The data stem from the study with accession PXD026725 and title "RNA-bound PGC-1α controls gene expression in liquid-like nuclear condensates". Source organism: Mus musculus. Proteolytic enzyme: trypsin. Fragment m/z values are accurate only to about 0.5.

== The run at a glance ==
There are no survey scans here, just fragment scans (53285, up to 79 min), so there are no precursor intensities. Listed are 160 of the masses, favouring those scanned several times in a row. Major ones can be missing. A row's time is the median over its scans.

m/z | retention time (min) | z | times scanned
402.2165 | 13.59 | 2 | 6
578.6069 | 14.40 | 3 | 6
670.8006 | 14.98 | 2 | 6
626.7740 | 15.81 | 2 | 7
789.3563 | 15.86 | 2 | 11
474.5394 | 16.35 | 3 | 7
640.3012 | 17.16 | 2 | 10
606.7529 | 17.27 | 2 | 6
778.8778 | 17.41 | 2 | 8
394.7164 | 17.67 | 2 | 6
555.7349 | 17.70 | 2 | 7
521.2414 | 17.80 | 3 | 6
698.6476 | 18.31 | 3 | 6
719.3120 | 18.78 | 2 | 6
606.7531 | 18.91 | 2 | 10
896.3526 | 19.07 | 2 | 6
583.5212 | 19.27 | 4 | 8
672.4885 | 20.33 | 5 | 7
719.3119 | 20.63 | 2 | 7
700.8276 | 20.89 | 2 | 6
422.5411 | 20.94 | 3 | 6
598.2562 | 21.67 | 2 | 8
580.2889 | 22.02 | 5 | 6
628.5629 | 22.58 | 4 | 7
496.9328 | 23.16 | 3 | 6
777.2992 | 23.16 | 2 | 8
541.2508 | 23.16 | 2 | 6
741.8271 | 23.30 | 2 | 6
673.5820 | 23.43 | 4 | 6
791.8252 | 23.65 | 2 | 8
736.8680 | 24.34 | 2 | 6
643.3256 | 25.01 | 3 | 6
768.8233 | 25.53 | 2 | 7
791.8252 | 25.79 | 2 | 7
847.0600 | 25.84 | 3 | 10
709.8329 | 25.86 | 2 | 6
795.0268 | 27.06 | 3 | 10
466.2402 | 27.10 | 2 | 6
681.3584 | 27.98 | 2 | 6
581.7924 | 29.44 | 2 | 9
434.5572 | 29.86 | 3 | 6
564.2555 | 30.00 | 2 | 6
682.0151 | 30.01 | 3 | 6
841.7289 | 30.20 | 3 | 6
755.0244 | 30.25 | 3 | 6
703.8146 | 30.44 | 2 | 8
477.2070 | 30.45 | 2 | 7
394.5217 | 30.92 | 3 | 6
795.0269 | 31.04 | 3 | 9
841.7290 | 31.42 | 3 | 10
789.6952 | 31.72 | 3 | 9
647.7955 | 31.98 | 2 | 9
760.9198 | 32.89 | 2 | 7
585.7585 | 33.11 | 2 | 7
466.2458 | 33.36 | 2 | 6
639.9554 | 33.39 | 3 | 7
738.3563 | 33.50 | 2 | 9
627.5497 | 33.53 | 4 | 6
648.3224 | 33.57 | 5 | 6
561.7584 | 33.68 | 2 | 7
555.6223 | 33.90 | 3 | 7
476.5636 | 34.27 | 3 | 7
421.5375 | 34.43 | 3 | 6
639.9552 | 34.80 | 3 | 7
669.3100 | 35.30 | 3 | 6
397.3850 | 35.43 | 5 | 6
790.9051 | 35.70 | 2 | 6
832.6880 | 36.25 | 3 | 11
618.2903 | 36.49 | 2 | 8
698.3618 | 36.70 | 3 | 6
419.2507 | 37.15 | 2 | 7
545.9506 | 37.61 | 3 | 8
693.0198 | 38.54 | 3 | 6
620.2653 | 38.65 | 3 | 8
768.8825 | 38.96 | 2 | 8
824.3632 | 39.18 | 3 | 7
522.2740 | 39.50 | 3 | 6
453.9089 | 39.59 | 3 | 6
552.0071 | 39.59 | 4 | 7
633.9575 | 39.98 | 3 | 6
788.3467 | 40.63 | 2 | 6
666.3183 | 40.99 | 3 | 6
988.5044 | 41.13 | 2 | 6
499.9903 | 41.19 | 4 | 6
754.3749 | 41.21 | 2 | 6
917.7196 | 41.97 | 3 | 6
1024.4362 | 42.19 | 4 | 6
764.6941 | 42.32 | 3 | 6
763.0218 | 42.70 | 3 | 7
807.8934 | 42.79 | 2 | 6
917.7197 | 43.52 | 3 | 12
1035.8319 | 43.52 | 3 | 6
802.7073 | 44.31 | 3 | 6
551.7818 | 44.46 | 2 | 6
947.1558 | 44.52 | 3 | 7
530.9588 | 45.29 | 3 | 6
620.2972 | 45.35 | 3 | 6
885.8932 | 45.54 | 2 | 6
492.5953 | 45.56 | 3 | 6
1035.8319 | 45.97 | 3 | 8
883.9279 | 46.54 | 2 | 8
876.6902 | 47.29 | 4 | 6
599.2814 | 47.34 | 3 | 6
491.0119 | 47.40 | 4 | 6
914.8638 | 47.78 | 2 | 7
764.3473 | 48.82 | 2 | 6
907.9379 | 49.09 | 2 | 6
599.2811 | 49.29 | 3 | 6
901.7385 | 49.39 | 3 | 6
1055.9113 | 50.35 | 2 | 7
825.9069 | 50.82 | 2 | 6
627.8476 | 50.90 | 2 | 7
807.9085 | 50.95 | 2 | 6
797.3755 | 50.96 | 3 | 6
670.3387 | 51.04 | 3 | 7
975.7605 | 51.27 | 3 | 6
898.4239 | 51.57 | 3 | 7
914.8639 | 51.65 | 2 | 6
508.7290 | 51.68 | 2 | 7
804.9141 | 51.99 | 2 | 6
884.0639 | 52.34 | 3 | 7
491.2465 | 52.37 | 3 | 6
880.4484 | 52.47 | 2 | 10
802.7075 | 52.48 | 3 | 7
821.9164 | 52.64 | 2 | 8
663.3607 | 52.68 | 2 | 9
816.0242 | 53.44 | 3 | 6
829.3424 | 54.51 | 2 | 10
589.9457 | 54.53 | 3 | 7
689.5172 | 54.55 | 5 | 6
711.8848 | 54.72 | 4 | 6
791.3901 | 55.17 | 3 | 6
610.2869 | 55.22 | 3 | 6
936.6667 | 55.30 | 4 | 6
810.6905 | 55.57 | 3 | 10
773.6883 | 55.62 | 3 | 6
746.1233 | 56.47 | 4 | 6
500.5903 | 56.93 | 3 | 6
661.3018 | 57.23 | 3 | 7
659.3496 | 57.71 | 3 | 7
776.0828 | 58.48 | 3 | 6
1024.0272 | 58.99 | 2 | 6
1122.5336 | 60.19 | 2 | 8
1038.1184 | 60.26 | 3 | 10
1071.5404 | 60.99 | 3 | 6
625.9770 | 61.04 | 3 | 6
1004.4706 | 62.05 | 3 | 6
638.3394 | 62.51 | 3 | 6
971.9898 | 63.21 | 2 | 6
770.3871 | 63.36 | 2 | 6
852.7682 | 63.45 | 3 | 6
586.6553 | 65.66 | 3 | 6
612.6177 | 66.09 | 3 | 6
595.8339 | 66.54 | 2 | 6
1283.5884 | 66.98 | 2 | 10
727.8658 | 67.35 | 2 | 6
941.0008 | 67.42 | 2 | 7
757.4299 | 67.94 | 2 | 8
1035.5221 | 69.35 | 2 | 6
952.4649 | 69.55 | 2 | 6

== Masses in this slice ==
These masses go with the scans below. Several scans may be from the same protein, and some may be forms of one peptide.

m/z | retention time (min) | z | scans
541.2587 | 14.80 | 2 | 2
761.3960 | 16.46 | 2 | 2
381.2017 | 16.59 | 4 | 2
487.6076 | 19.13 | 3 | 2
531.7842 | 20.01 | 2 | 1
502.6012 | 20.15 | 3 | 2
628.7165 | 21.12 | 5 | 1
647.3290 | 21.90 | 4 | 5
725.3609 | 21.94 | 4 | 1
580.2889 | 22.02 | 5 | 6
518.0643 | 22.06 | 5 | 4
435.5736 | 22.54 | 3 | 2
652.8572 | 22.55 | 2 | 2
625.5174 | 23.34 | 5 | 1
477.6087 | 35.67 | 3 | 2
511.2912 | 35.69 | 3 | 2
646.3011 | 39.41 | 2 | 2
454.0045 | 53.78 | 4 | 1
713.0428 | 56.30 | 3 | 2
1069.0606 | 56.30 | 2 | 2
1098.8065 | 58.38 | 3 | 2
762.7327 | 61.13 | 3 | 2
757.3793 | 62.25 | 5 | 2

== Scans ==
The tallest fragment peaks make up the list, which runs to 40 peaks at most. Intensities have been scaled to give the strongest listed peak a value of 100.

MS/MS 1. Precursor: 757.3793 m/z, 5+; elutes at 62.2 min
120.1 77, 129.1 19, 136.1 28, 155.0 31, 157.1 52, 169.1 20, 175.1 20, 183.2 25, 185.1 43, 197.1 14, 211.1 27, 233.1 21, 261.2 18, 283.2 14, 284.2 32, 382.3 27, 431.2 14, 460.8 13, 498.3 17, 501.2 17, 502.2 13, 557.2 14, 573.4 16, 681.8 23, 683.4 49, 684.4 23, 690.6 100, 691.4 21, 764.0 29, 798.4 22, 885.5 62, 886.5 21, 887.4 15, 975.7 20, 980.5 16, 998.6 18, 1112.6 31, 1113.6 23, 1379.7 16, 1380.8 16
Assigned peaks:
- 175.1: y1
- 498.3: y3
- 683.4: y5
- 798.4: y6
- 885.5: y7
- 998.6: y8
- 1112.6: y9
- 1379.7: y12
- 690.6: y12++
- 764.0: y13++
- 185.1: b2
- 284.2: b3
- 431.2: b4
- 980.5: y8-H2O
- 157.1: a2 or y1-H2O
- 120.1: imm(F)
- 136.1: imm(Y)
- 684.4: y5 isotope
- 886.5: y7 isotope
- 1113.6: y9 isotope
- 1380.8: y12 isotope
Candidate sequences:
1) SPVFLYEDHTGKPGPEEYPLFPGINLSDGKWHR - 90%
From: Collagen alpha-1(V) chain (Col5a1, O88207)

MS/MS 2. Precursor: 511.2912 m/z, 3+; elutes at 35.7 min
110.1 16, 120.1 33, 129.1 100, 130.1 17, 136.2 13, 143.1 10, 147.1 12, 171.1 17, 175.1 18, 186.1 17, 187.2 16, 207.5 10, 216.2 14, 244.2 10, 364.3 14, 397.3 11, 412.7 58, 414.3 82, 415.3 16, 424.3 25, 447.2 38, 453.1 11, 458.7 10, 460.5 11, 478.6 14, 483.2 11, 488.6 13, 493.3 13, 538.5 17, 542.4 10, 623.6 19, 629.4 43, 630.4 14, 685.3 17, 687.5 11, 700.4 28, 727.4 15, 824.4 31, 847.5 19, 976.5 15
Assigned peaks:
- 175.1: y1
- 414.3: y4
- 542.4: y5
- 629.4: y6
- 700.4: y7
- 847.5: y8
- 424.3: y8++
- 976.5: y9
- 538.5: y10++
- 623.6: y12++
- 687.5: y13++
- 458.7: y13+++
- 685.3: b7
- 120.1: imm(F)
- 415.3: y4 isotope
- 630.4: y6 isotope
Candidate sequences:
1) TGKGIVEFASKPAAR - 99%
From: Splicing factor, proline- and glutamine-rich (Sfpq, Q8VIJ6)

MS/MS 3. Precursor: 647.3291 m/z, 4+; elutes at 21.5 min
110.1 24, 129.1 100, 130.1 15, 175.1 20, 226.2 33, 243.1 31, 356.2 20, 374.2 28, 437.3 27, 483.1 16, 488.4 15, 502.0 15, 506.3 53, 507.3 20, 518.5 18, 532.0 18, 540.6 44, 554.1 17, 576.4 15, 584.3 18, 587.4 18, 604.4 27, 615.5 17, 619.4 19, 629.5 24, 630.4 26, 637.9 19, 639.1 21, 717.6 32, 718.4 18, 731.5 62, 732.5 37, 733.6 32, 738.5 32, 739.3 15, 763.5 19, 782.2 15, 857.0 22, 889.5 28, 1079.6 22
Assigned peaks:
- 175.1: y1
- 506.3: y4
- 731.5: y6
- 1079.6: y10
- 540.6: y10++
- 604.4: y12++
- 738.5: y24+++
- 782.2: y25+++
- 243.1: b3
- 374.2: b4
- 619.4: b22+++
- 226.2: b3-NH3
- 356.2: b4-H2O
- 110.1: imm(H)
- 507.3: y4 isotope
- 732.5: y6 isotope
Candidate sequences:
1) GGKMPGGPKPGGGPGM[Oxidation]GAPGGHPKPPHR - 80%
2) GGKM[Oxidation]PGGPKPGGGPGMGAPGGHPKPPHR - 5%
From: Splicing factor, proline- and glutamine-rich (Sfpq, Q8VIJ6)

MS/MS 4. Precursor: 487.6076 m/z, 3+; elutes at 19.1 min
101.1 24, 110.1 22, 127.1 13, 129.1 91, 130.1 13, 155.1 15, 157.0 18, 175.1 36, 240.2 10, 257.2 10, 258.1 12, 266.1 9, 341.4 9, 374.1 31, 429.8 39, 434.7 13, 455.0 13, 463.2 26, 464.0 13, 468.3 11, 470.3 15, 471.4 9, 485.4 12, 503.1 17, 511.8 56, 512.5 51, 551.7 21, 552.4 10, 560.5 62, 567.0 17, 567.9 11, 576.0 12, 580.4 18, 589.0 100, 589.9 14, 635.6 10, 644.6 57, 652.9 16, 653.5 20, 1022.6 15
Assigned peaks:
- 175.1: y1
- 485.4: y4
- 258.1: y7+++
- 434.7: y8++
- 463.2: y9++
- 1022.6: y10
- 511.8: y10++
- 560.5: y11++
- 374.1: y11+++
- 589.0: y12++
- 652.9: y13++
- 157.0: b2
- 429.8: b14+++
- 468.3: y4-NH3
- 129.1: a2
- 257.2: a3
Candidate sequences:
1) GVQGPPGPTGKPGRR - 99%
From: Collagen alpha-1(V) chain (Col5a1, O88207)

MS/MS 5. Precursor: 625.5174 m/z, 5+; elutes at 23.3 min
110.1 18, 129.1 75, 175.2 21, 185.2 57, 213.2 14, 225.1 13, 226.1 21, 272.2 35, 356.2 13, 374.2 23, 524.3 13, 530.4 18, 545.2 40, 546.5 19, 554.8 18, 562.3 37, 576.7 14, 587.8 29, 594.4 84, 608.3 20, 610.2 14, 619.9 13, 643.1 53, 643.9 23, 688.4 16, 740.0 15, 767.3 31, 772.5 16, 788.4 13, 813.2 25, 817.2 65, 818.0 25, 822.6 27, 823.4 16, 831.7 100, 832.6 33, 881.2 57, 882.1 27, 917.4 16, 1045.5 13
Assigned peaks:
- 175.2: y1
- 272.2: y2
- 594.4: y11++
- 643.1: y12++
- 817.2: y16++
- 881.2: y18++
- 374.2: b4
- 225.1: b3-H2O
- 226.1: b3-NH3
- 356.2: b4-H2O
- 530.4: y10++ or b19+++
- 740.0: y24+++ or y14++
- 110.1: imm(H)
Candidate sequences:
1) GGKMPGGPKPGGGPGMGAPGGHPKPPHRGGGEPR - 90%
From: Splicing factor, proline- and glutamine-rich (Sfpq, Q8VIJ6)

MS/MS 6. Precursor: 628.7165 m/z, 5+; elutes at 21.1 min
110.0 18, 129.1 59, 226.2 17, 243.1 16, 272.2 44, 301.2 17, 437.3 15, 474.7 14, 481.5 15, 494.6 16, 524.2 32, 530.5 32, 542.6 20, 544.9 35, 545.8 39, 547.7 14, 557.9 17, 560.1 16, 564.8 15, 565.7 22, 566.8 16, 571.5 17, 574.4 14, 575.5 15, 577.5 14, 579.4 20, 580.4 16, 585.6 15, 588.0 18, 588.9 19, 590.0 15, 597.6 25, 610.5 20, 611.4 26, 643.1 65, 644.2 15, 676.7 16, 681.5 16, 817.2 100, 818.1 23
Assigned peaks:
- 272.2: y2
- 530.5: y10++
- 643.1: y12++
- 817.2: y16++
- 243.1: b3
- 226.2: b3-NH3
- 110.0: imm(H)
Candidate sequences:
1) GGKMPGGPKPGGGPGM[Oxidation]GAPGGHPKPPHRGGGEPR - 50%
2) GGKM[Oxidation]PGGPKPGGGPGMGAPGGHPKPPHRGGGEPR - 40%
From: Splicing factor, proline- and glutamine-rich (Sfpq, Q8VIJ6)

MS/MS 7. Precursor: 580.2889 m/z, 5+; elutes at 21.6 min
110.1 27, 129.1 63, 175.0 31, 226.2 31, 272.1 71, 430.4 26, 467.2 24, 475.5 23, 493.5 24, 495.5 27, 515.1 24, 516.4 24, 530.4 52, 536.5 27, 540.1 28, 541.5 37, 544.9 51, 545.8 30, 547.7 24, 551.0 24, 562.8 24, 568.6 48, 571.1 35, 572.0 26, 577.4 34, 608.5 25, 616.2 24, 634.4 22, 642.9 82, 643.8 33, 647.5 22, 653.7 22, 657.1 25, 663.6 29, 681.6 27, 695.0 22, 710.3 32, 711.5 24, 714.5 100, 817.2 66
Assigned peaks:
- 175.0: y1
- 272.1: y2
- 515.1: y5
- 530.4: y10++
- 642.9: y12++
- 817.2: y16++
- 568.6: y17+++
- 475.5: b11++
- 710.3: b17++
- 571.1: b20+++
- 110.1: imm(H)
Candidate sequences:
1) M[Oxidation]PGGPKPGGGPGMGAPGGHPKPPHRGGGEPR - 45%
2) MPGGPKPGGGPGM[Oxidation]GAPGGHPKPPHRGGGEPR - 40%
From: Splicing factor, proline- and glutamine-rich (Sfpq, Q8VIJ6)

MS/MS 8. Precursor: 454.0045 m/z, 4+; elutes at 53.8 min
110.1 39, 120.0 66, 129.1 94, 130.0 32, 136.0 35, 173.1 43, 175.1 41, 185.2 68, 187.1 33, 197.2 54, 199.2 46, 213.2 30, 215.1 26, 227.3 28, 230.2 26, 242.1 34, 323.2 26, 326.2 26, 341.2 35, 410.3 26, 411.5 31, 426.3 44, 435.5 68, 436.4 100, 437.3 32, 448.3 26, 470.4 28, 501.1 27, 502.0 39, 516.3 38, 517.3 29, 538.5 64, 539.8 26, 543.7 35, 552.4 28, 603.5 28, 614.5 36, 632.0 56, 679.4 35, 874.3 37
Assigned peaks:
- 175.1: y1
- 230.2: y3++
- 516.3: y4
- 874.3: y7
- 502.0: y8++
- 552.4: y9++
- 227.3: b2
- 326.2: b3
- 470.4: b9++
- 199.2: a2
- 110.1: imm(H)
- 120.0: imm(F)
Candidate sequences:
1) LLVITVATKENDGFHR - 99%
From: Procollagen-lysine,2-oxoglutarate 5-dioxygenase 2 (Plod2, Q9R0B9)

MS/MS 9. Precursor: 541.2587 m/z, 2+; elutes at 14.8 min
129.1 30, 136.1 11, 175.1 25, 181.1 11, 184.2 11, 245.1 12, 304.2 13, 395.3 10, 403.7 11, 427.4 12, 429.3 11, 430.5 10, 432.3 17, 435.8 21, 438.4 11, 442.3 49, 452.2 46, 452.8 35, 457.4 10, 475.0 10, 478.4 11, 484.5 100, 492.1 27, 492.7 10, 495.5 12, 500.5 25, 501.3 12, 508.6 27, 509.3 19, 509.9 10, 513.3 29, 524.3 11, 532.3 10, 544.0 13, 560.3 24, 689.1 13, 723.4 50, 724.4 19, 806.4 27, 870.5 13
Assigned peaks:
- 175.1: y1
- 304.2: y2
- 432.3: y3
- 560.3: y4
- 723.4: y5
- 870.5: y6
- 435.8: y6++
- 484.5: y7++
- 184.2: a2
- 532.3: parent-H2O++
- 136.1: imm(Y)
- 724.4: y5 isotope
Candidate sequences:
1) NPM[Oxidation]YQKER - 99%
From: Splicing factor, proline- and glutamine-rich (Sfpq, Q8VIJ6)

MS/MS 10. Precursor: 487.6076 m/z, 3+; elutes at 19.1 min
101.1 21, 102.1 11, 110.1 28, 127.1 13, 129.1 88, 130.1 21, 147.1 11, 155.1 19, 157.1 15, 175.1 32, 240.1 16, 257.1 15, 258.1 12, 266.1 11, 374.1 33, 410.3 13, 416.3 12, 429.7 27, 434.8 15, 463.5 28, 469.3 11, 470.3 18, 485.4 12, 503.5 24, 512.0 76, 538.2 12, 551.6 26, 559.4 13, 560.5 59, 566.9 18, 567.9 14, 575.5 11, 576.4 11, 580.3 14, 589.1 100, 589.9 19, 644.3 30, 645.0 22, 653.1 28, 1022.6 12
The same precursor as scan 4 and at about the same time. The peaks in common include that scan's y8++, y9++, y10, y10++, y11++, y11+++, y12++ and y13++.
Assigned peaks:
- 175.1: y1
- 485.4: y4
- 434.8: y8++
- 463.5: y9++
- 1022.6: y10
- 512.0: y10++
- 560.5: y11++
- 374.1: y11+++
- 589.1: y12++
- 653.1: y13++
- 157.1: b2
- 129.1: a2
- 257.1: a3
- 429.7: b14+++ or y13-H2O+++
Candidate sequences:
1) GVQGPPGPTGKPGRR - 99%
From: Collagen alpha-1(V) chain (Col5a1, O88207)

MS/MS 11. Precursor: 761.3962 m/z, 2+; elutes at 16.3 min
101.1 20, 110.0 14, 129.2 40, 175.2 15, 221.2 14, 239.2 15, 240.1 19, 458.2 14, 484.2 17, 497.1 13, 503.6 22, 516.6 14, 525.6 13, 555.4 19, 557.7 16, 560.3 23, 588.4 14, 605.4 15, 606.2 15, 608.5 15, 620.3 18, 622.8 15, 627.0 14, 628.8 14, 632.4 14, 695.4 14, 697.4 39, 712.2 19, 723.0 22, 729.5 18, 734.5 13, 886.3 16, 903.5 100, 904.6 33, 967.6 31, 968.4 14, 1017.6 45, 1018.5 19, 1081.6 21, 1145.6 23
Relative to scan 9, this peptide measures about 440.28 Da heavier. The peaks in common include scan 9's y1, y4 and y7++.
Assigned peaks:
- 175.2: y1
- 560.3: y4
- 967.6: y7
- 484.2: y7++
- 1081.6: y8
- 605.4: y9++
- 555.4: b5
- 968.4: y7 isotope
Candidate sequences:
1) LAQKNPM[Oxidation]YQKER - 99%
From: Splicing factor, proline- and glutamine-rich (Sfpq, Q8VIJ6)

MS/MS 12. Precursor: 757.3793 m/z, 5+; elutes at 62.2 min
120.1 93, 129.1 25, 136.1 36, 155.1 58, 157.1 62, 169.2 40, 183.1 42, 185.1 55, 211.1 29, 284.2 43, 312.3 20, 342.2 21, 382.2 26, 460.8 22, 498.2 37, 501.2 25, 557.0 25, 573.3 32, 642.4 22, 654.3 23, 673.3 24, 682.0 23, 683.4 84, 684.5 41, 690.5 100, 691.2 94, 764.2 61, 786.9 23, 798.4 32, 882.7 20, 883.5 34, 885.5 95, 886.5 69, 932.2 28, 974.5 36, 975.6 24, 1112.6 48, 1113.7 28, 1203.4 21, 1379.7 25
Same precursor as scan 1 and at about the same time. Shared peaks include scan 1's b3, y3, y5, y6, y7, y9, y12 and y12++.
Assigned peaks:
- 312.3: y2
- 498.2: y3
- 683.4: y5
- 342.2: y5++
- 798.4: y6
- 885.5: y7
- 1112.6: y9
- 557.0: y9++
- 1379.7: y12
- 690.5: y12++
- 185.1: b2
- 284.2: b3
- 157.1: a2 or y1-H2O
- 120.1: imm(F)
- 136.1: imm(Y)
- 684.5: y5 isotope
- 886.5: y7 isotope
- 1113.7: y9 isotope
Candidate sequences:
1) SPVFLYEDHTGKPGPEEYPLFPGINLSDGKWHR - 90%
From: Collagen alpha-1(V) chain (Col5a1, O88207)

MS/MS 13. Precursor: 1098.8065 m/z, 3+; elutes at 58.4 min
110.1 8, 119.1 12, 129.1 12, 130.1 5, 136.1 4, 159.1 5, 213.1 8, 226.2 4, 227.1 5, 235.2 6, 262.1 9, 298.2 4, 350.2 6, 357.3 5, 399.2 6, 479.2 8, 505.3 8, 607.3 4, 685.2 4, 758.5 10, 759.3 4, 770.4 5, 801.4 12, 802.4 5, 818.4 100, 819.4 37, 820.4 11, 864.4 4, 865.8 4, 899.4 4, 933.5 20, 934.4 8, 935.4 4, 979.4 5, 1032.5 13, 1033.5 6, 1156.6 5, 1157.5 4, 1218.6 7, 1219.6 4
Assigned peaks:
- 479.2: y4
- 607.3: y5
- 818.4: y7
- 933.5: y8
- 1032.5: y9
- 505.3: b4
- 1156.6: b9
- 758.5: b12++
- 864.4: b14++
- 801.4: y7-NH3
- 262.1: b2 or y2
- 110.1: imm(H)
- 136.1: imm(Y)
- 159.1: imm(W)
- 802.4: y7-NH3 isotope
- 819.4: y7 isotope
- 934.4: y8 isotope
- 1033.5: y9 isotope
- 1157.5: b9 isotope
Candidate sequences:
1) TC[Carbamidomethyl]KDLQLC[Carbamidomethyl]HPDFPDGEYWVDPNQGC[Carbamidomethyl]SR - 90%
From: Collagen alpha-1(V) chain (Col5a1, O88207)

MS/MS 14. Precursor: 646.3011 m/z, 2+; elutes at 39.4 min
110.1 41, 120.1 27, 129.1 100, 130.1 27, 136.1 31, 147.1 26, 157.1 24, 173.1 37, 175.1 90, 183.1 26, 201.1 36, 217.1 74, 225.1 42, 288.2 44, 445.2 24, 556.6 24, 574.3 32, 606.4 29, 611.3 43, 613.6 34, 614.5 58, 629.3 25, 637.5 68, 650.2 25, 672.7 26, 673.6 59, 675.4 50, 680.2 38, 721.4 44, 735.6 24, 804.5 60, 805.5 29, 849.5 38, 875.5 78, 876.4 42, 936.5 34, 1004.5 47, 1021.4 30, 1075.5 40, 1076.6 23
Assigned peaks:
- 175.1: y1
- 675.4: y5
- 804.5: y6
- 875.5: y7
- 1004.5: y8
- 1075.5: y9
- 217.1: b2
- 157.1: y1-H2O
- 288.2: b3 or y2
- 637.5: parent-H2O++
- 805.5: y6 isotope
- 876.4: y7 isotope
- 1076.6: y9 isotope
Candidate sequences:
1) TDAEAEC[Carbamidomethyl]NILR - 99%
From: SAGA-associated factor 29 (Sgf29, Q9DA08)

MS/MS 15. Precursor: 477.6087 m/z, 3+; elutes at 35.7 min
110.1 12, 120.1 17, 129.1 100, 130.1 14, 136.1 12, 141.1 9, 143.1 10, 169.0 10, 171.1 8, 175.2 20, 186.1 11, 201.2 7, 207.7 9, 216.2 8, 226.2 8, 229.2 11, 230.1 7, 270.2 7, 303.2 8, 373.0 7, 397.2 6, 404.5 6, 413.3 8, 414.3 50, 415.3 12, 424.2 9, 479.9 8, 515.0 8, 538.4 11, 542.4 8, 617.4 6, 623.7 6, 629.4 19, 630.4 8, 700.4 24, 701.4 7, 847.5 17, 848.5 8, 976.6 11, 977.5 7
Relative to scan 2, this peptide measures about 101.05 Da lighter. Recurring here: scan 2's y5, y6, y7, y8, y8++, y9, y10++ and y12++.
Assigned peaks:
- 175.2: y1
- 414.3: y4
- 207.7: y4++
- 542.4: y5
- 629.4: y6
- 700.4: y7
- 847.5: y8
- 424.2: y8++
- 976.6: y9
- 538.4: y10++
- 623.7: y12++
- 186.1: b2
- 229.2: y2-NH3
- 479.9: y9-H2O++
- 169.0: b2-NH3
- 226.2: b3-NH3
- 120.1: imm(F)
- 415.3: y4 isotope
- 630.4: y6 isotope
- 701.4: y7 isotope
- 848.5: y8 isotope
- 977.5: y9 isotope
Candidate sequences:
1) GKGIVEFASKPAAR - 99%
From: Splicing factor, proline- and glutamine-rich (Sfpq, Q8VIJ6)

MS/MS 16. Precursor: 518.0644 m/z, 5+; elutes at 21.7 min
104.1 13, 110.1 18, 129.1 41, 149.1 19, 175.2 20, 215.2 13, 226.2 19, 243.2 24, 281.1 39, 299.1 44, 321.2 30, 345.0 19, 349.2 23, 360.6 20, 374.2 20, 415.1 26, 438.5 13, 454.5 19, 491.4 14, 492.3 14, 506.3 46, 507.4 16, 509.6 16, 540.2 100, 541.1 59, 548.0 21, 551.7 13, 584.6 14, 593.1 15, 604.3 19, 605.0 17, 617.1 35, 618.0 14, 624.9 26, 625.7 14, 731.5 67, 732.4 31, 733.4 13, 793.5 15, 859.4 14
Assigned peaks:
- 175.2: y1
- 506.3: y4
- 731.5: y6
- 604.3: y12++
- 593.1: y19+++
- 243.2: b3
- 374.2: b4
- 454.5: b10++
- 617.1: b15++
- 226.2: b3-NH3
- 793.5: b9-NH3
- 215.2: a3
- 540.2: b13++ or y10++
- 104.1: imm(M)
- 110.1: imm(H)
- 507.4: y4 isotope
- 732.4: y6 isotope
Candidate sequences:
1) GGKMPGGPKPGGGPGM[Oxidation]GAPGGHPKPPHR - 65%
2) GGKM[Oxidation]PGGPKPGGGPGMGAPGGHPKPPHR - 20%
From: Splicing factor, proline- and glutamine-rich (Sfpq, Q8VIJ6)

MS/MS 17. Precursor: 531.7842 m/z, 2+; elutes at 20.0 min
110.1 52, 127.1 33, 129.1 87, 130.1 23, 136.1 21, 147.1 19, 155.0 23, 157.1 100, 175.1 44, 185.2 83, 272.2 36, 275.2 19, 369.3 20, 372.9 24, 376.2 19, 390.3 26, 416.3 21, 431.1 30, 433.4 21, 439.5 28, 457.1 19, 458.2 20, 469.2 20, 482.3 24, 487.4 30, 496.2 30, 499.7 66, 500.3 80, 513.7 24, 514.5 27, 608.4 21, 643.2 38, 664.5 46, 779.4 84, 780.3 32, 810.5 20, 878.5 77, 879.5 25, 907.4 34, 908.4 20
Assigned peaks:
- 147.1: y1
- 275.2: y2
- 376.2: y3
- 664.5: y6
- 779.4: y7
- 390.3: y7++
- 878.5: y8
- 185.2: b2
- 129.1: y1-H2O
- 157.1: a2
- 780.3: y7 isotope
- 879.5: y8 isotope
Candidate sequences:
1) ALVDGC[Carbamidomethyl]ATKK - 99%
From: Collagen alpha-1(V) chain (Col5a1, O88207)

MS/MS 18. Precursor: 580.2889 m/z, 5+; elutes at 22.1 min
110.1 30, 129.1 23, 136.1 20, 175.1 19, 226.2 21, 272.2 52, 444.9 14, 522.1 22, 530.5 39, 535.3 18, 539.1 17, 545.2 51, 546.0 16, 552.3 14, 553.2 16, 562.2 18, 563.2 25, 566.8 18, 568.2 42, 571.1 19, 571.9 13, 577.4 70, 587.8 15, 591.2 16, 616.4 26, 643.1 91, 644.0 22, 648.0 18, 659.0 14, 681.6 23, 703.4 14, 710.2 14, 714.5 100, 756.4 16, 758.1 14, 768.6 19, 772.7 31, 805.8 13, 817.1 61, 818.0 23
Relative to scan 5, the neutral mass is about 226.14 Da lighter. Shared peaks include scan 5's y1, y2, y12++ and y16++. Moved by the same mass, divided by the ion's charge: that scan's y18++ to 768.6 (y15++ here).
Assigned peaks:
- 175.1: y1
- 272.2: y2
- 530.5: y10++
- 643.1: y12++
- 768.6: y15++
- 817.1: y16++
- 545.2: y16+++
- 587.8: y18+++
- 571.1: b20+++
- 110.1: imm(H)
Candidate sequences:
1) M[Oxidation]PGGPKPGGGPGMGAPGGHPKPPHRGGGEPR - 50%
2) MPGGPKPGGGPGM[Oxidation]GAPGGHPKPPHRGGGEPR - 40%
From: Splicing factor, proline- and glutamine-rich (Sfpq, Q8VIJ6)

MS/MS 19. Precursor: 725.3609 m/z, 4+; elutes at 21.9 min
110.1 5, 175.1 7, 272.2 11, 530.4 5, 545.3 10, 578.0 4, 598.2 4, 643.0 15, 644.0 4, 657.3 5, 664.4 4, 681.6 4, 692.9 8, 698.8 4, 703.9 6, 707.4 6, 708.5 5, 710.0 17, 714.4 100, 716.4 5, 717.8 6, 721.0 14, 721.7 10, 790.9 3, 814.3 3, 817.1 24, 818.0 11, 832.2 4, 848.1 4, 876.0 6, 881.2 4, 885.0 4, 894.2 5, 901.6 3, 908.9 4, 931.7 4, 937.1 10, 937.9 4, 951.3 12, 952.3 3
Assigned peaks:
- 175.1: y1
- 272.2: y2
- 530.4: y10++
- 643.0: y12++
- 817.1: y16++
- 545.3: y16+++
- 881.2: y18++
- 664.4: b7-NH3
- 110.1: imm(H)
Candidate sequences:
1) MP[Oxidation]GGPKPGGGPGMGAPGGHPKPPHRGGGEPR via the M+1 peak - 20%
2) MPGGPKPGGGP[Oxidation]GMGAPGGHPKPPHRGGGEPR via the M+1 peak - 20%
3) MPGGPKP[Oxidation]GGGPGMGAPGGHPKPPHRGGGEPR via the M+1 peak - 20%
4) M[Oxidation]PGGPKPGGGPGMGAPGGHPKPPHRGGGEPR via the M+1 peak - 15%
From: Splicing factor, proline- and glutamine-rich (Sfpq, Q8VIJ6), if the peptide is right

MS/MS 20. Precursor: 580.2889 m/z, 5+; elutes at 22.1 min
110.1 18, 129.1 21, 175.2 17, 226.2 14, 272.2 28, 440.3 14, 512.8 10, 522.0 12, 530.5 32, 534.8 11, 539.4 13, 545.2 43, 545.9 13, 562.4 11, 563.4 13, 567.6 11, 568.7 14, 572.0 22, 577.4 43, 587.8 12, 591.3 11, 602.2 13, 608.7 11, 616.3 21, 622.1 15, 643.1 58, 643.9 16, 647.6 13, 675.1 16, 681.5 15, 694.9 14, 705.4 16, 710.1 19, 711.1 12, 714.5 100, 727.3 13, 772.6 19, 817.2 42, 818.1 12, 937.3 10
Assigned peaks:
- 175.2: y1
- 272.2: y2
- 530.5: y10++
- 643.1: y12++
- 512.8: y15+++
- 817.2: y16++
- 545.2: y16+++
- 681.5: b7
- 440.3: y4-H2O
- 110.1: imm(H)
Candidate sequences:
1) M[Oxidation]PGGPKPGGGPGMGAPGGHPKPPHRGGGEPR - 45%
2) MPGGPKPGGGPGM[Oxidation]GAPGGHPKPPHRGGGEPR - 45%
From: Splicing factor, proline- and glutamine-rich (Sfpq, Q8VIJ6)

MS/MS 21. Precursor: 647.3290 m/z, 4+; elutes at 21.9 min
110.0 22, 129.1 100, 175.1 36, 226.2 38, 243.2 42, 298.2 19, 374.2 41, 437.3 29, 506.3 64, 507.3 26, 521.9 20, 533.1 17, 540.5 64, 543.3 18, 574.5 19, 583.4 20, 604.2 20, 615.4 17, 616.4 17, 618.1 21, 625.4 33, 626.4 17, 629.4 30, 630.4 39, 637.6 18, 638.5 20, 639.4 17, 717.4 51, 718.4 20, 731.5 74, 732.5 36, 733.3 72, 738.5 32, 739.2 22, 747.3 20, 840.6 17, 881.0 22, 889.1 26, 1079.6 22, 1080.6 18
Assigned peaks:
- 175.1: y1
- 506.3: y4
- 731.5: y6
- 1079.6: y10
- 540.5: y10++
- 840.6: y18++
- 889.1: y19++
- 738.5: y24+++
- 243.2: b3
- 374.2: b4
- 226.2: b3-NH3
- 110.0: imm(H)
- 507.3: y4 isotope
- 732.5: y6 isotope
- 1080.6: y10 isotope
Candidate sequences:
1) GGKMPGGPKPGGGPGM[Oxidation]GAPGGHPKPPHR - 80%
2) GGKM[Oxidation]PGGPKPGGGPGMGAPGGHPKPPHR - 10%
From: Splicing factor, proline- and glutamine-rich (Sfpq, Q8VIJ6)

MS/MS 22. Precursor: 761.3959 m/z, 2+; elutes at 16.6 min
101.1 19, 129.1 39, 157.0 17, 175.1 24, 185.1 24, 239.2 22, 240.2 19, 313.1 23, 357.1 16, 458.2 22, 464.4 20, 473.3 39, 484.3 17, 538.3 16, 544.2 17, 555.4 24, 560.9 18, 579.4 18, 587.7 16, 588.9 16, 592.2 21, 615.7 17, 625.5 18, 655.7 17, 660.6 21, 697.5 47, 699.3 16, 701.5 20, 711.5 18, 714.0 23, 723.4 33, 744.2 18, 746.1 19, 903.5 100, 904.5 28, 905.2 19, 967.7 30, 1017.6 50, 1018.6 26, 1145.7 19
Same precursor as scan 11 and at about the same time. The peaks in common include scan 11's b5, y1 and y7++.
Assigned peaks:
- 175.1: y1
- 723.4: y5
- 484.3: y7++
- 185.1: b2
- 313.1: b3
- 555.4: b5
- 538.3: b5-NH3
- 157.0: a2 or y1-H2O
Candidate sequences:
1) LAQKNPM[Oxidation]YQKER - 90%
From: Splicing factor, proline- and glutamine-rich (Sfpq, Q8VIJ6)

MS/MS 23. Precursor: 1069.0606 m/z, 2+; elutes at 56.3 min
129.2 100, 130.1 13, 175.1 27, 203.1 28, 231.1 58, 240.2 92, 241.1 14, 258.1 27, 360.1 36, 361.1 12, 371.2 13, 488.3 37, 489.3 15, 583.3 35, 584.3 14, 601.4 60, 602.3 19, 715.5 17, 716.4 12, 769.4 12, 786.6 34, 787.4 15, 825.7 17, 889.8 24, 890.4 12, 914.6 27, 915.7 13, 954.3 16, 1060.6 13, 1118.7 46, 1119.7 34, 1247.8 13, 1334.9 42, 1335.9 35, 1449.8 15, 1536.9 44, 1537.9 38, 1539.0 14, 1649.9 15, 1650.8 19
Assigned peaks:
- 175.1: y1
- 715.5: y6
- 786.6: y7
- 914.6: y8
- 1118.7: y10
- 1247.8: y11
- 1334.9: y12
- 1449.8: y13
- 1536.9: y14
- 1649.9: y15
- 889.8: y16++
- 954.3: y17++
- 231.1: b2
- 360.1: b3
- 890.4: b8
- 583.3: b5-H2O
- 203.1: a2
- 488.3: b4 or y4
- 601.4: b5 or y5
- 825.7: y15++ or b15++
- 361.1: b3 isotope
- 787.4: y7 isotope
- 915.7: y8 isotope
- 1119.7: y10 isotope
- 1335.9: y12 isotope
- 1537.9: y14 isotope
- 1650.8: y15 isotope
Candidate sequences:
1) TEEKISDSEGFKANLSLLR - 99%
From: Splicing factor, proline- and glutamine-rich (Sfpq, Q8VIJ6)

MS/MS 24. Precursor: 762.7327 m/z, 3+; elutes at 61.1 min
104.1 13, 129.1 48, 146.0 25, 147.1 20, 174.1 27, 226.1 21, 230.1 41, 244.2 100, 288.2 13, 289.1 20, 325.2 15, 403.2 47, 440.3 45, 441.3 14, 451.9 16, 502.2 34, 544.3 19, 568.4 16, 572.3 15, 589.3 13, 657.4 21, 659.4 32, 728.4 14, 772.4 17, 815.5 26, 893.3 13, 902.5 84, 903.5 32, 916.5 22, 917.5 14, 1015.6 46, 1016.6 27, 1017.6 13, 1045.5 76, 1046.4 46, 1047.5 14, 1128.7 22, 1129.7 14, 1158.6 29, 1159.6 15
Assigned peaks:
- 244.2: y2
- 440.3: y4
- 568.4: y5
- 728.4: y6
- 815.5: y7
- 902.5: y8
- 1015.6: y9
- 1128.7: y10
- 893.3: y16++
- 174.1: b1
- 288.2: b2
- 403.2: b3
- 502.2: b4
- 589.3: b5
- 916.5: b8
- 1045.5: b9
- 1158.6: b10
- 129.1: y1-H2O
- 226.1: y2-H2O
- 325.2: y3-H2O
- 572.3: b5-NH3
- 146.0: a1
- 451.9: y8++ or y12-H2O+++
- 104.1: imm(M)
- 441.3: y4 isotope
- 903.5: y8 isotope
- 917.5: b8 isotope
- 1016.6: y9 isotope
- 1046.4: b9 isotope
- 1129.7: y10 isotope
- 1159.6: b10 isotope
Candidate sequences:
1) [Acetyl]-MNDVSQKAEILLSSC[Carbamidomethyl]KPVPK - 99%
From: Nexilin (Nexn, A0A0G2JEX1)

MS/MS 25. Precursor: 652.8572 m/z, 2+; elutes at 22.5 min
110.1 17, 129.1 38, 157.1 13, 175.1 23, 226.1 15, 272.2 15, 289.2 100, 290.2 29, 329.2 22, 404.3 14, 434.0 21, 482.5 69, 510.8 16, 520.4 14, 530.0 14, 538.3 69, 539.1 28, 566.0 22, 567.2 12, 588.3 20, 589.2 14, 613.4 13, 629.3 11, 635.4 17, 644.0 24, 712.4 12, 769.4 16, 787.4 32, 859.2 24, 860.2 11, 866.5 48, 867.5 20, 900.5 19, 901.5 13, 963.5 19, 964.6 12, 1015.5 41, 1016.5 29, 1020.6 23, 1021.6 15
Relative to scan 4, this peptide measures about 156.10 Da lighter. The peaks in common include scan 4's b2 and y1. Shifted by that mass, divided by the ion's charge: scan 4's y4 to 329.2 (y3 here), y10 to 866.5 (y9 here), y10++ to 434.0 (y9++ here), y11++ to 482.5 (y10++ here), y12++ to 510.8 (y11++ here).
Assigned peaks:
- 175.1: y1
- 329.2: y3
- 712.4: y7
- 769.4: y8
- 866.5: y9
- 434.0: y9++
- 963.5: y10
- 482.5: y10++
- 1020.6: y11
- 510.8: y11++
- 157.1: b2
- 129.1: a2
- 566.0: b13++ or y12-H2O++
- 644.0: parent-H2O++
- 867.5: y9 isotope
- 964.6: y10 isotope
- 1021.6: y11 isotope
Candidate sequences:
1) GVQGPPGPTGKPGR - 99%
From: Collagen alpha-1(V) chain (Col5a1, O88207)

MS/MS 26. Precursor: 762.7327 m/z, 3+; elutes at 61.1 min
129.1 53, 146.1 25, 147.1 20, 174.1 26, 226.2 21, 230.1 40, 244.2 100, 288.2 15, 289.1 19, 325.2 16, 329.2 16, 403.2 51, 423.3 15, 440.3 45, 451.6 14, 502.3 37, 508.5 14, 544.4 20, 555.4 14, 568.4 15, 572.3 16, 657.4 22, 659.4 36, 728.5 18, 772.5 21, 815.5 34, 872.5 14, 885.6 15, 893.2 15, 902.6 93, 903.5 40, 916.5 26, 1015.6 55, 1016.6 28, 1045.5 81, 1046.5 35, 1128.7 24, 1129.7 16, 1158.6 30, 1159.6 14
The same precursor as scan 24 and at about the same time. The peaks in common include scan 24's y4, y5, y6, y7, y8, y9, y10 and y16++.
Assigned peaks:
- 244.2: y2
- 440.3: y4
- 568.4: y5
- 728.5: y6
- 815.5: y7
- 902.6: y8
- 1015.6: y9
- 508.5: y9++
- 1128.7: y10
- 893.2: y16++
- 174.1: b1
- 288.2: b2
- 403.2: b3
- 502.3: b4
- 916.5: b8
- 1045.5: b9
- 1158.6: b10
- 129.1: y1-H2O
- 226.2: y2-H2O
- 325.2: y3-H2O
- 885.6: y8-NH3
- 572.3: b5-NH3
- 146.1: a1
- 423.3: y4-NH3 or b7++
- 903.5: y8 isotope
- 1016.6: y9 isotope
- 1046.5: b9 isotope
- 1129.7: y10 isotope
- 1159.6: b10 isotope
Candidate sequences:
1) [Acetyl]-MNDVSQKAEILLSSC[Carbamidomethyl]KPVPK - 99%
From: Nexilin (Nexn, A0A0G2JEX1)

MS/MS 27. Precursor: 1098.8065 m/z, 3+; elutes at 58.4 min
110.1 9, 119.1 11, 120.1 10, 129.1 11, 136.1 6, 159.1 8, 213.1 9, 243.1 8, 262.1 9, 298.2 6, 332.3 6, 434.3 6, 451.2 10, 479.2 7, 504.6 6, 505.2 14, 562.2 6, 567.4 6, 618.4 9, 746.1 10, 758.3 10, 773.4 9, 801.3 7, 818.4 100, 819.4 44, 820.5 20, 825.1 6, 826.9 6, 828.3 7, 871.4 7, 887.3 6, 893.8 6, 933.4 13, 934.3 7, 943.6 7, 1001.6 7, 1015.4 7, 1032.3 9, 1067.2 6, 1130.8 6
Same precursor as scan 13 and at about the same time. Shared peaks include that scan's b4, b12++, y4, y7, y8 and y9.
Assigned peaks:
- 479.2: y4
- 818.4: y7
- 933.4: y8
- 1032.3: y9
- 505.2: b4
- 758.3: b12++
- 801.3: y7-NH3
- 1015.4: y9-NH3
- 262.1: b2 or y2
- 618.4: b5 or b10-H2O++
- 110.1: imm(H)
- 120.1: imm(F)
- 136.1: imm(Y)
- 159.1: imm(W)
- 819.4: y7 isotope
- 934.3: y8 isotope
Candidate sequences:
1) TC[Carbamidomethyl]KDLQLC[Carbamidomethyl]HPDFPDGEYWVDPNQGC[Carbamidomethyl]SR - 90%
From: Collagen alpha-1(V) chain (Col5a1, O88207)

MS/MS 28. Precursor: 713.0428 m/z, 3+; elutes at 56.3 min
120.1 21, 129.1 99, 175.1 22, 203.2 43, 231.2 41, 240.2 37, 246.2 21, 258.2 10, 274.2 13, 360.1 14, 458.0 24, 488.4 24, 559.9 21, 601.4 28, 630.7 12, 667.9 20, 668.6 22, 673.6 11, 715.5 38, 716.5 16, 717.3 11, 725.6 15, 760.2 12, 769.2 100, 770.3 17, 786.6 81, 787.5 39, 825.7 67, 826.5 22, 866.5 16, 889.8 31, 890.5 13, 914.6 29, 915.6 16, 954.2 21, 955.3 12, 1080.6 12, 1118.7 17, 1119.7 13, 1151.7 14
The same neutral mass as scan 23, at another charge and at about the same time. The peaks in common include scan 23's b8, y1, y6, y7, y8, y10, y16++ and y17++.
Assigned peaks:
- 175.1: y1
- 488.4: y4
- 715.5: y6
- 786.6: y7
- 914.6: y8
- 458.0: y8++
- 1118.7: y10
- 559.9: y10++
- 725.6: y13++
- 889.8: y16++
- 954.2: y17++
- 231.2: b2
- 360.1: b3
- 890.5: b8
- 203.2: a2
- 601.4: b5 or y5
- 769.2: y14++ or b14++
- 825.7: y15++ or b15++
- 120.1: imm(F)
- 716.5: y6 isotope
- 787.5: y7 isotope
- 915.6: y8 isotope
- 1119.7: y10 isotope
Candidate sequences:
1) TEEKISDSEGFKANLSLLR - 99%
From: Splicing factor, proline- and glutamine-rich (Sfpq, Q8VIJ6)

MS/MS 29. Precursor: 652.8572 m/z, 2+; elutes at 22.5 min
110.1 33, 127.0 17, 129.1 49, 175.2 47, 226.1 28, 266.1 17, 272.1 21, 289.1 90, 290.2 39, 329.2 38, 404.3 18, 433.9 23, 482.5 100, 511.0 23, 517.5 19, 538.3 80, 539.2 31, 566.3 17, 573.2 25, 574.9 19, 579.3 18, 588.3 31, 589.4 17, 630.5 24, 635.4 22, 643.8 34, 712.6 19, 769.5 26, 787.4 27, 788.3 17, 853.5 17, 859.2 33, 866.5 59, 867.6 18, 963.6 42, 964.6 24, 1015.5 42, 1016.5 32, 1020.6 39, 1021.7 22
Same precursor as scan 25 and at about the same time. Shared peaks include scan 25's y7, y8, y9, y9++, y10, y10++, y11 and y11++.
Assigned peaks:
- 175.2: y1
- 329.2: y3
- 712.6: y7
- 769.5: y8
- 866.5: y9
- 433.9: y9++
- 963.6: y10
- 482.5: y10++
- 1020.6: y11
- 511.0: y11++
- 574.9: y12++
- 129.1: a2
- 643.8: parent-H2O++
- 867.6: y9 isotope
- 964.6: y10 isotope
- 1021.7: y11 isotope
Candidate sequences:
1) GVQGPPGPTGKPGR - 99%
From: Collagen alpha-1(V) chain (Col5a1, O88207)

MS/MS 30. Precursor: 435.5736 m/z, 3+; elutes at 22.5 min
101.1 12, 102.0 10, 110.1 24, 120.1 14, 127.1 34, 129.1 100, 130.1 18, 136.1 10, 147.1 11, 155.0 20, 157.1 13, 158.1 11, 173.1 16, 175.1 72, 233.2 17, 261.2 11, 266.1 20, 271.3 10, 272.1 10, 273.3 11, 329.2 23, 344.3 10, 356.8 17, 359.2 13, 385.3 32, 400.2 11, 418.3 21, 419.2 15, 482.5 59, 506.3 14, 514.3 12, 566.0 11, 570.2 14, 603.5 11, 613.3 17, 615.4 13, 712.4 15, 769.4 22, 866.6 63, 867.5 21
The same neutral mass as scan 25, at another charge and at about the same time. The peaks in common include that scan's b2, y1, y3, y7, y8, y9 and y10++.
Assigned peaks:
- 175.1: y1
- 329.2: y3
- 514.3: y5
- 615.4: y6
- 712.4: y7
- 356.8: y7++
- 769.4: y8
- 385.3: y8++
- 866.6: y9
- 482.5: y10++
- 157.1: b2
- 129.1: a2
- 566.0: b13++ or y12-H2O++
- 867.5: y9 isotope
Candidate sequences:
1) GVQGPPGPTGKPGR - 99%
From: Collagen alpha-1(V) chain (Col5a1, O88207)

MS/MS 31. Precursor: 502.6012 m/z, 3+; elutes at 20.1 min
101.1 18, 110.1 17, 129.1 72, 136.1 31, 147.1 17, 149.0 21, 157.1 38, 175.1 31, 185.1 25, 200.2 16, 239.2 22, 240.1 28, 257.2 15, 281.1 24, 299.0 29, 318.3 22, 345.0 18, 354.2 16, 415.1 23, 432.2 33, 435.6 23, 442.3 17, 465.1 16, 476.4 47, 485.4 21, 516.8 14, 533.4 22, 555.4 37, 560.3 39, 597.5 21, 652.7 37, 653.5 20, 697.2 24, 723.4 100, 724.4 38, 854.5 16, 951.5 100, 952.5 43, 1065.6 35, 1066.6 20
Compared with scan 22, this peptide measures about 16.00 Da lighter. Shared peaks include that scan's b2, b5, y1 and y5. Shifted by that mass, divided by the ion's charge: scan 22's y7++ to 476.4.
Assigned peaks:
- 175.1: y1
- 432.2: y3
- 560.3: y4
- 723.4: y5
- 854.5: y6
- 951.5: y7
- 476.4: y7++
- 1065.6: y8
- 533.4: y8++
- 597.5: y9++
- 697.2: y11++
- 185.1: b2
- 555.4: b5
- 157.1: y1-H2O or a2
- 465.1: y11+++ or b8-H2O++
- 136.1: imm(Y)
- 724.4: y5 isotope
- 952.5: y7 isotope
- 1066.6: y8 isotope
Candidate sequences:
1) LAQKNPMYQKER - 99%
From: Splicing factor, proline- and glutamine-rich (Sfpq, Q8VIJ6)

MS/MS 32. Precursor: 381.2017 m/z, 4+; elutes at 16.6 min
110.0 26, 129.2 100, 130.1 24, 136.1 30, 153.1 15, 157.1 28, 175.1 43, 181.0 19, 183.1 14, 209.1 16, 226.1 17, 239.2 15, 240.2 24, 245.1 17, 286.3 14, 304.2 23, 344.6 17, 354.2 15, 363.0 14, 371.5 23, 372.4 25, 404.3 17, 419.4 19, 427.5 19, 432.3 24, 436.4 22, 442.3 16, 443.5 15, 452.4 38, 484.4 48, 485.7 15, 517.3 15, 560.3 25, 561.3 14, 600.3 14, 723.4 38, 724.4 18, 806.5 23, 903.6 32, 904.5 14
The same neutral mass as scan 11, at another charge and at about the same time. Shared peaks include scan 11's y1, y4 and y7++.
Assigned peaks:
- 175.1: y1
- 304.2: y2
- 432.3: y3
- 560.3: y4
- 723.4: y5
- 484.4: y7++
- 157.1: a2 or y1-H2O
- 136.1: imm(Y)
- 724.4: y5 isotope
Candidate sequences:
1) LAQKNPM[Oxidation]YQKER - 99%
From: Splicing factor, proline- and glutamine-rich (Sfpq, Q8VIJ6)

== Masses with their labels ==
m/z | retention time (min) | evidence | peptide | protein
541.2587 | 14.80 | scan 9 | NPM[Oxidation]YQKER | Sfpq
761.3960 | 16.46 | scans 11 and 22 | LAQKNPM[Oxidation]YQKER | Sfpq
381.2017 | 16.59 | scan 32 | LAQKNPM[Oxidation]YQKER | Sfpq
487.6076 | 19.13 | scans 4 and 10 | GVQGPPGPTGKPGRR | Col5a1
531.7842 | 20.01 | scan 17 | ALVDGC[Carbamidomethyl]ATKK | Col5a1
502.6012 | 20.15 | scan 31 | LAQKNPMYQKER | Sfpq
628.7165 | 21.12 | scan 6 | GGKMPGGPKPGGGPGM[Oxidation]GAPGGHPKPPHRGGGEPR (site uncertain) | Sfpq
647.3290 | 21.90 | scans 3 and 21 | GGKMPGGPKPGGGPGM[Oxidation]GAPGGHPKPPHR (site uncertain) | Sfpq
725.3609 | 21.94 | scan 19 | MP[Oxidation]GGPKPGGGPGMGAPGGHPKPPHRGGGEPR via the M+1 peak (only a guess) | Sfpq, if the peptide is right
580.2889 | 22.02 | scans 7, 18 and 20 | M[Oxidation]PGGPKPGGGPGMGAPGGHPKPPHRGGGEPR (site uncertain) | Sfpq
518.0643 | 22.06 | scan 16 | GGKMPGGPKPGGGPGM[Oxidation]GAPGGHPKPPHR (site uncertain) | Sfpq
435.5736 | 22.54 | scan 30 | GVQGPPGPTGKPGR | Col5a1
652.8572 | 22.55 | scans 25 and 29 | GVQGPPGPTGKPGR | Col5a1
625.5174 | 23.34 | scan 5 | GGKMPGGPKPGGGPGMGAPGGHPKPPHRGGGEPR | Sfpq
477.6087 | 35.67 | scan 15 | GKGIVEFASKPAAR | Sfpq
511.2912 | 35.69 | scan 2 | TGKGIVEFASKPAAR | Sfpq
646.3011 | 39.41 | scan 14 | TDAEAEC[Carbamidomethyl]NILR | Sgf29
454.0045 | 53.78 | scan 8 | LLVITVATKENDGFHR | Plod2
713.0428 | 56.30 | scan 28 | TEEKISDSEGFKANLSLLR | Sfpq
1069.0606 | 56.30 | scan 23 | TEEKISDSEGFKANLSLLR | Sfpq
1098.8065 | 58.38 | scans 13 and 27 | TC[Carbamidomethyl]KDLQLC[Carbamidomethyl]HPDFPDGEYWVDPNQGC[Carbamidomethyl]SR | Col5a1
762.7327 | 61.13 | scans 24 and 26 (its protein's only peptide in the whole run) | [Acetyl]-MNDVSQKAEILLSSC[Carbamidomethyl]KPVPK | Nexn (rests on one peptide)
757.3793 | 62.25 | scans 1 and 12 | SPVFLYEDHTGKPGPEEYPLFPGINLSDGKWHR | Col5a1

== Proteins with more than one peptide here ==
- Scans 1, 4, 10, 12, 13, 17, 25, 27, 29 and 30: 5 peptides of Collagen alpha-1(V) chain (Col5a1, O88207). These scans cover residues 135-167, 595-609, 1638-1664 and 1784-1793 of its 1838 residues.
- Scans 2, 3, 5, 6, 7, 9, 11, 15, 16, 18, 20, 21, 22, 23, 28, 31 and 32: 8 peptides of Splicing factor, proline- and glutamine-rich (Sfpq, Q8VIJ6). These scans cover residues 201-234, 260-278, 403-417 and 455-466 of its 699 residues. Scan 19 may belong here too.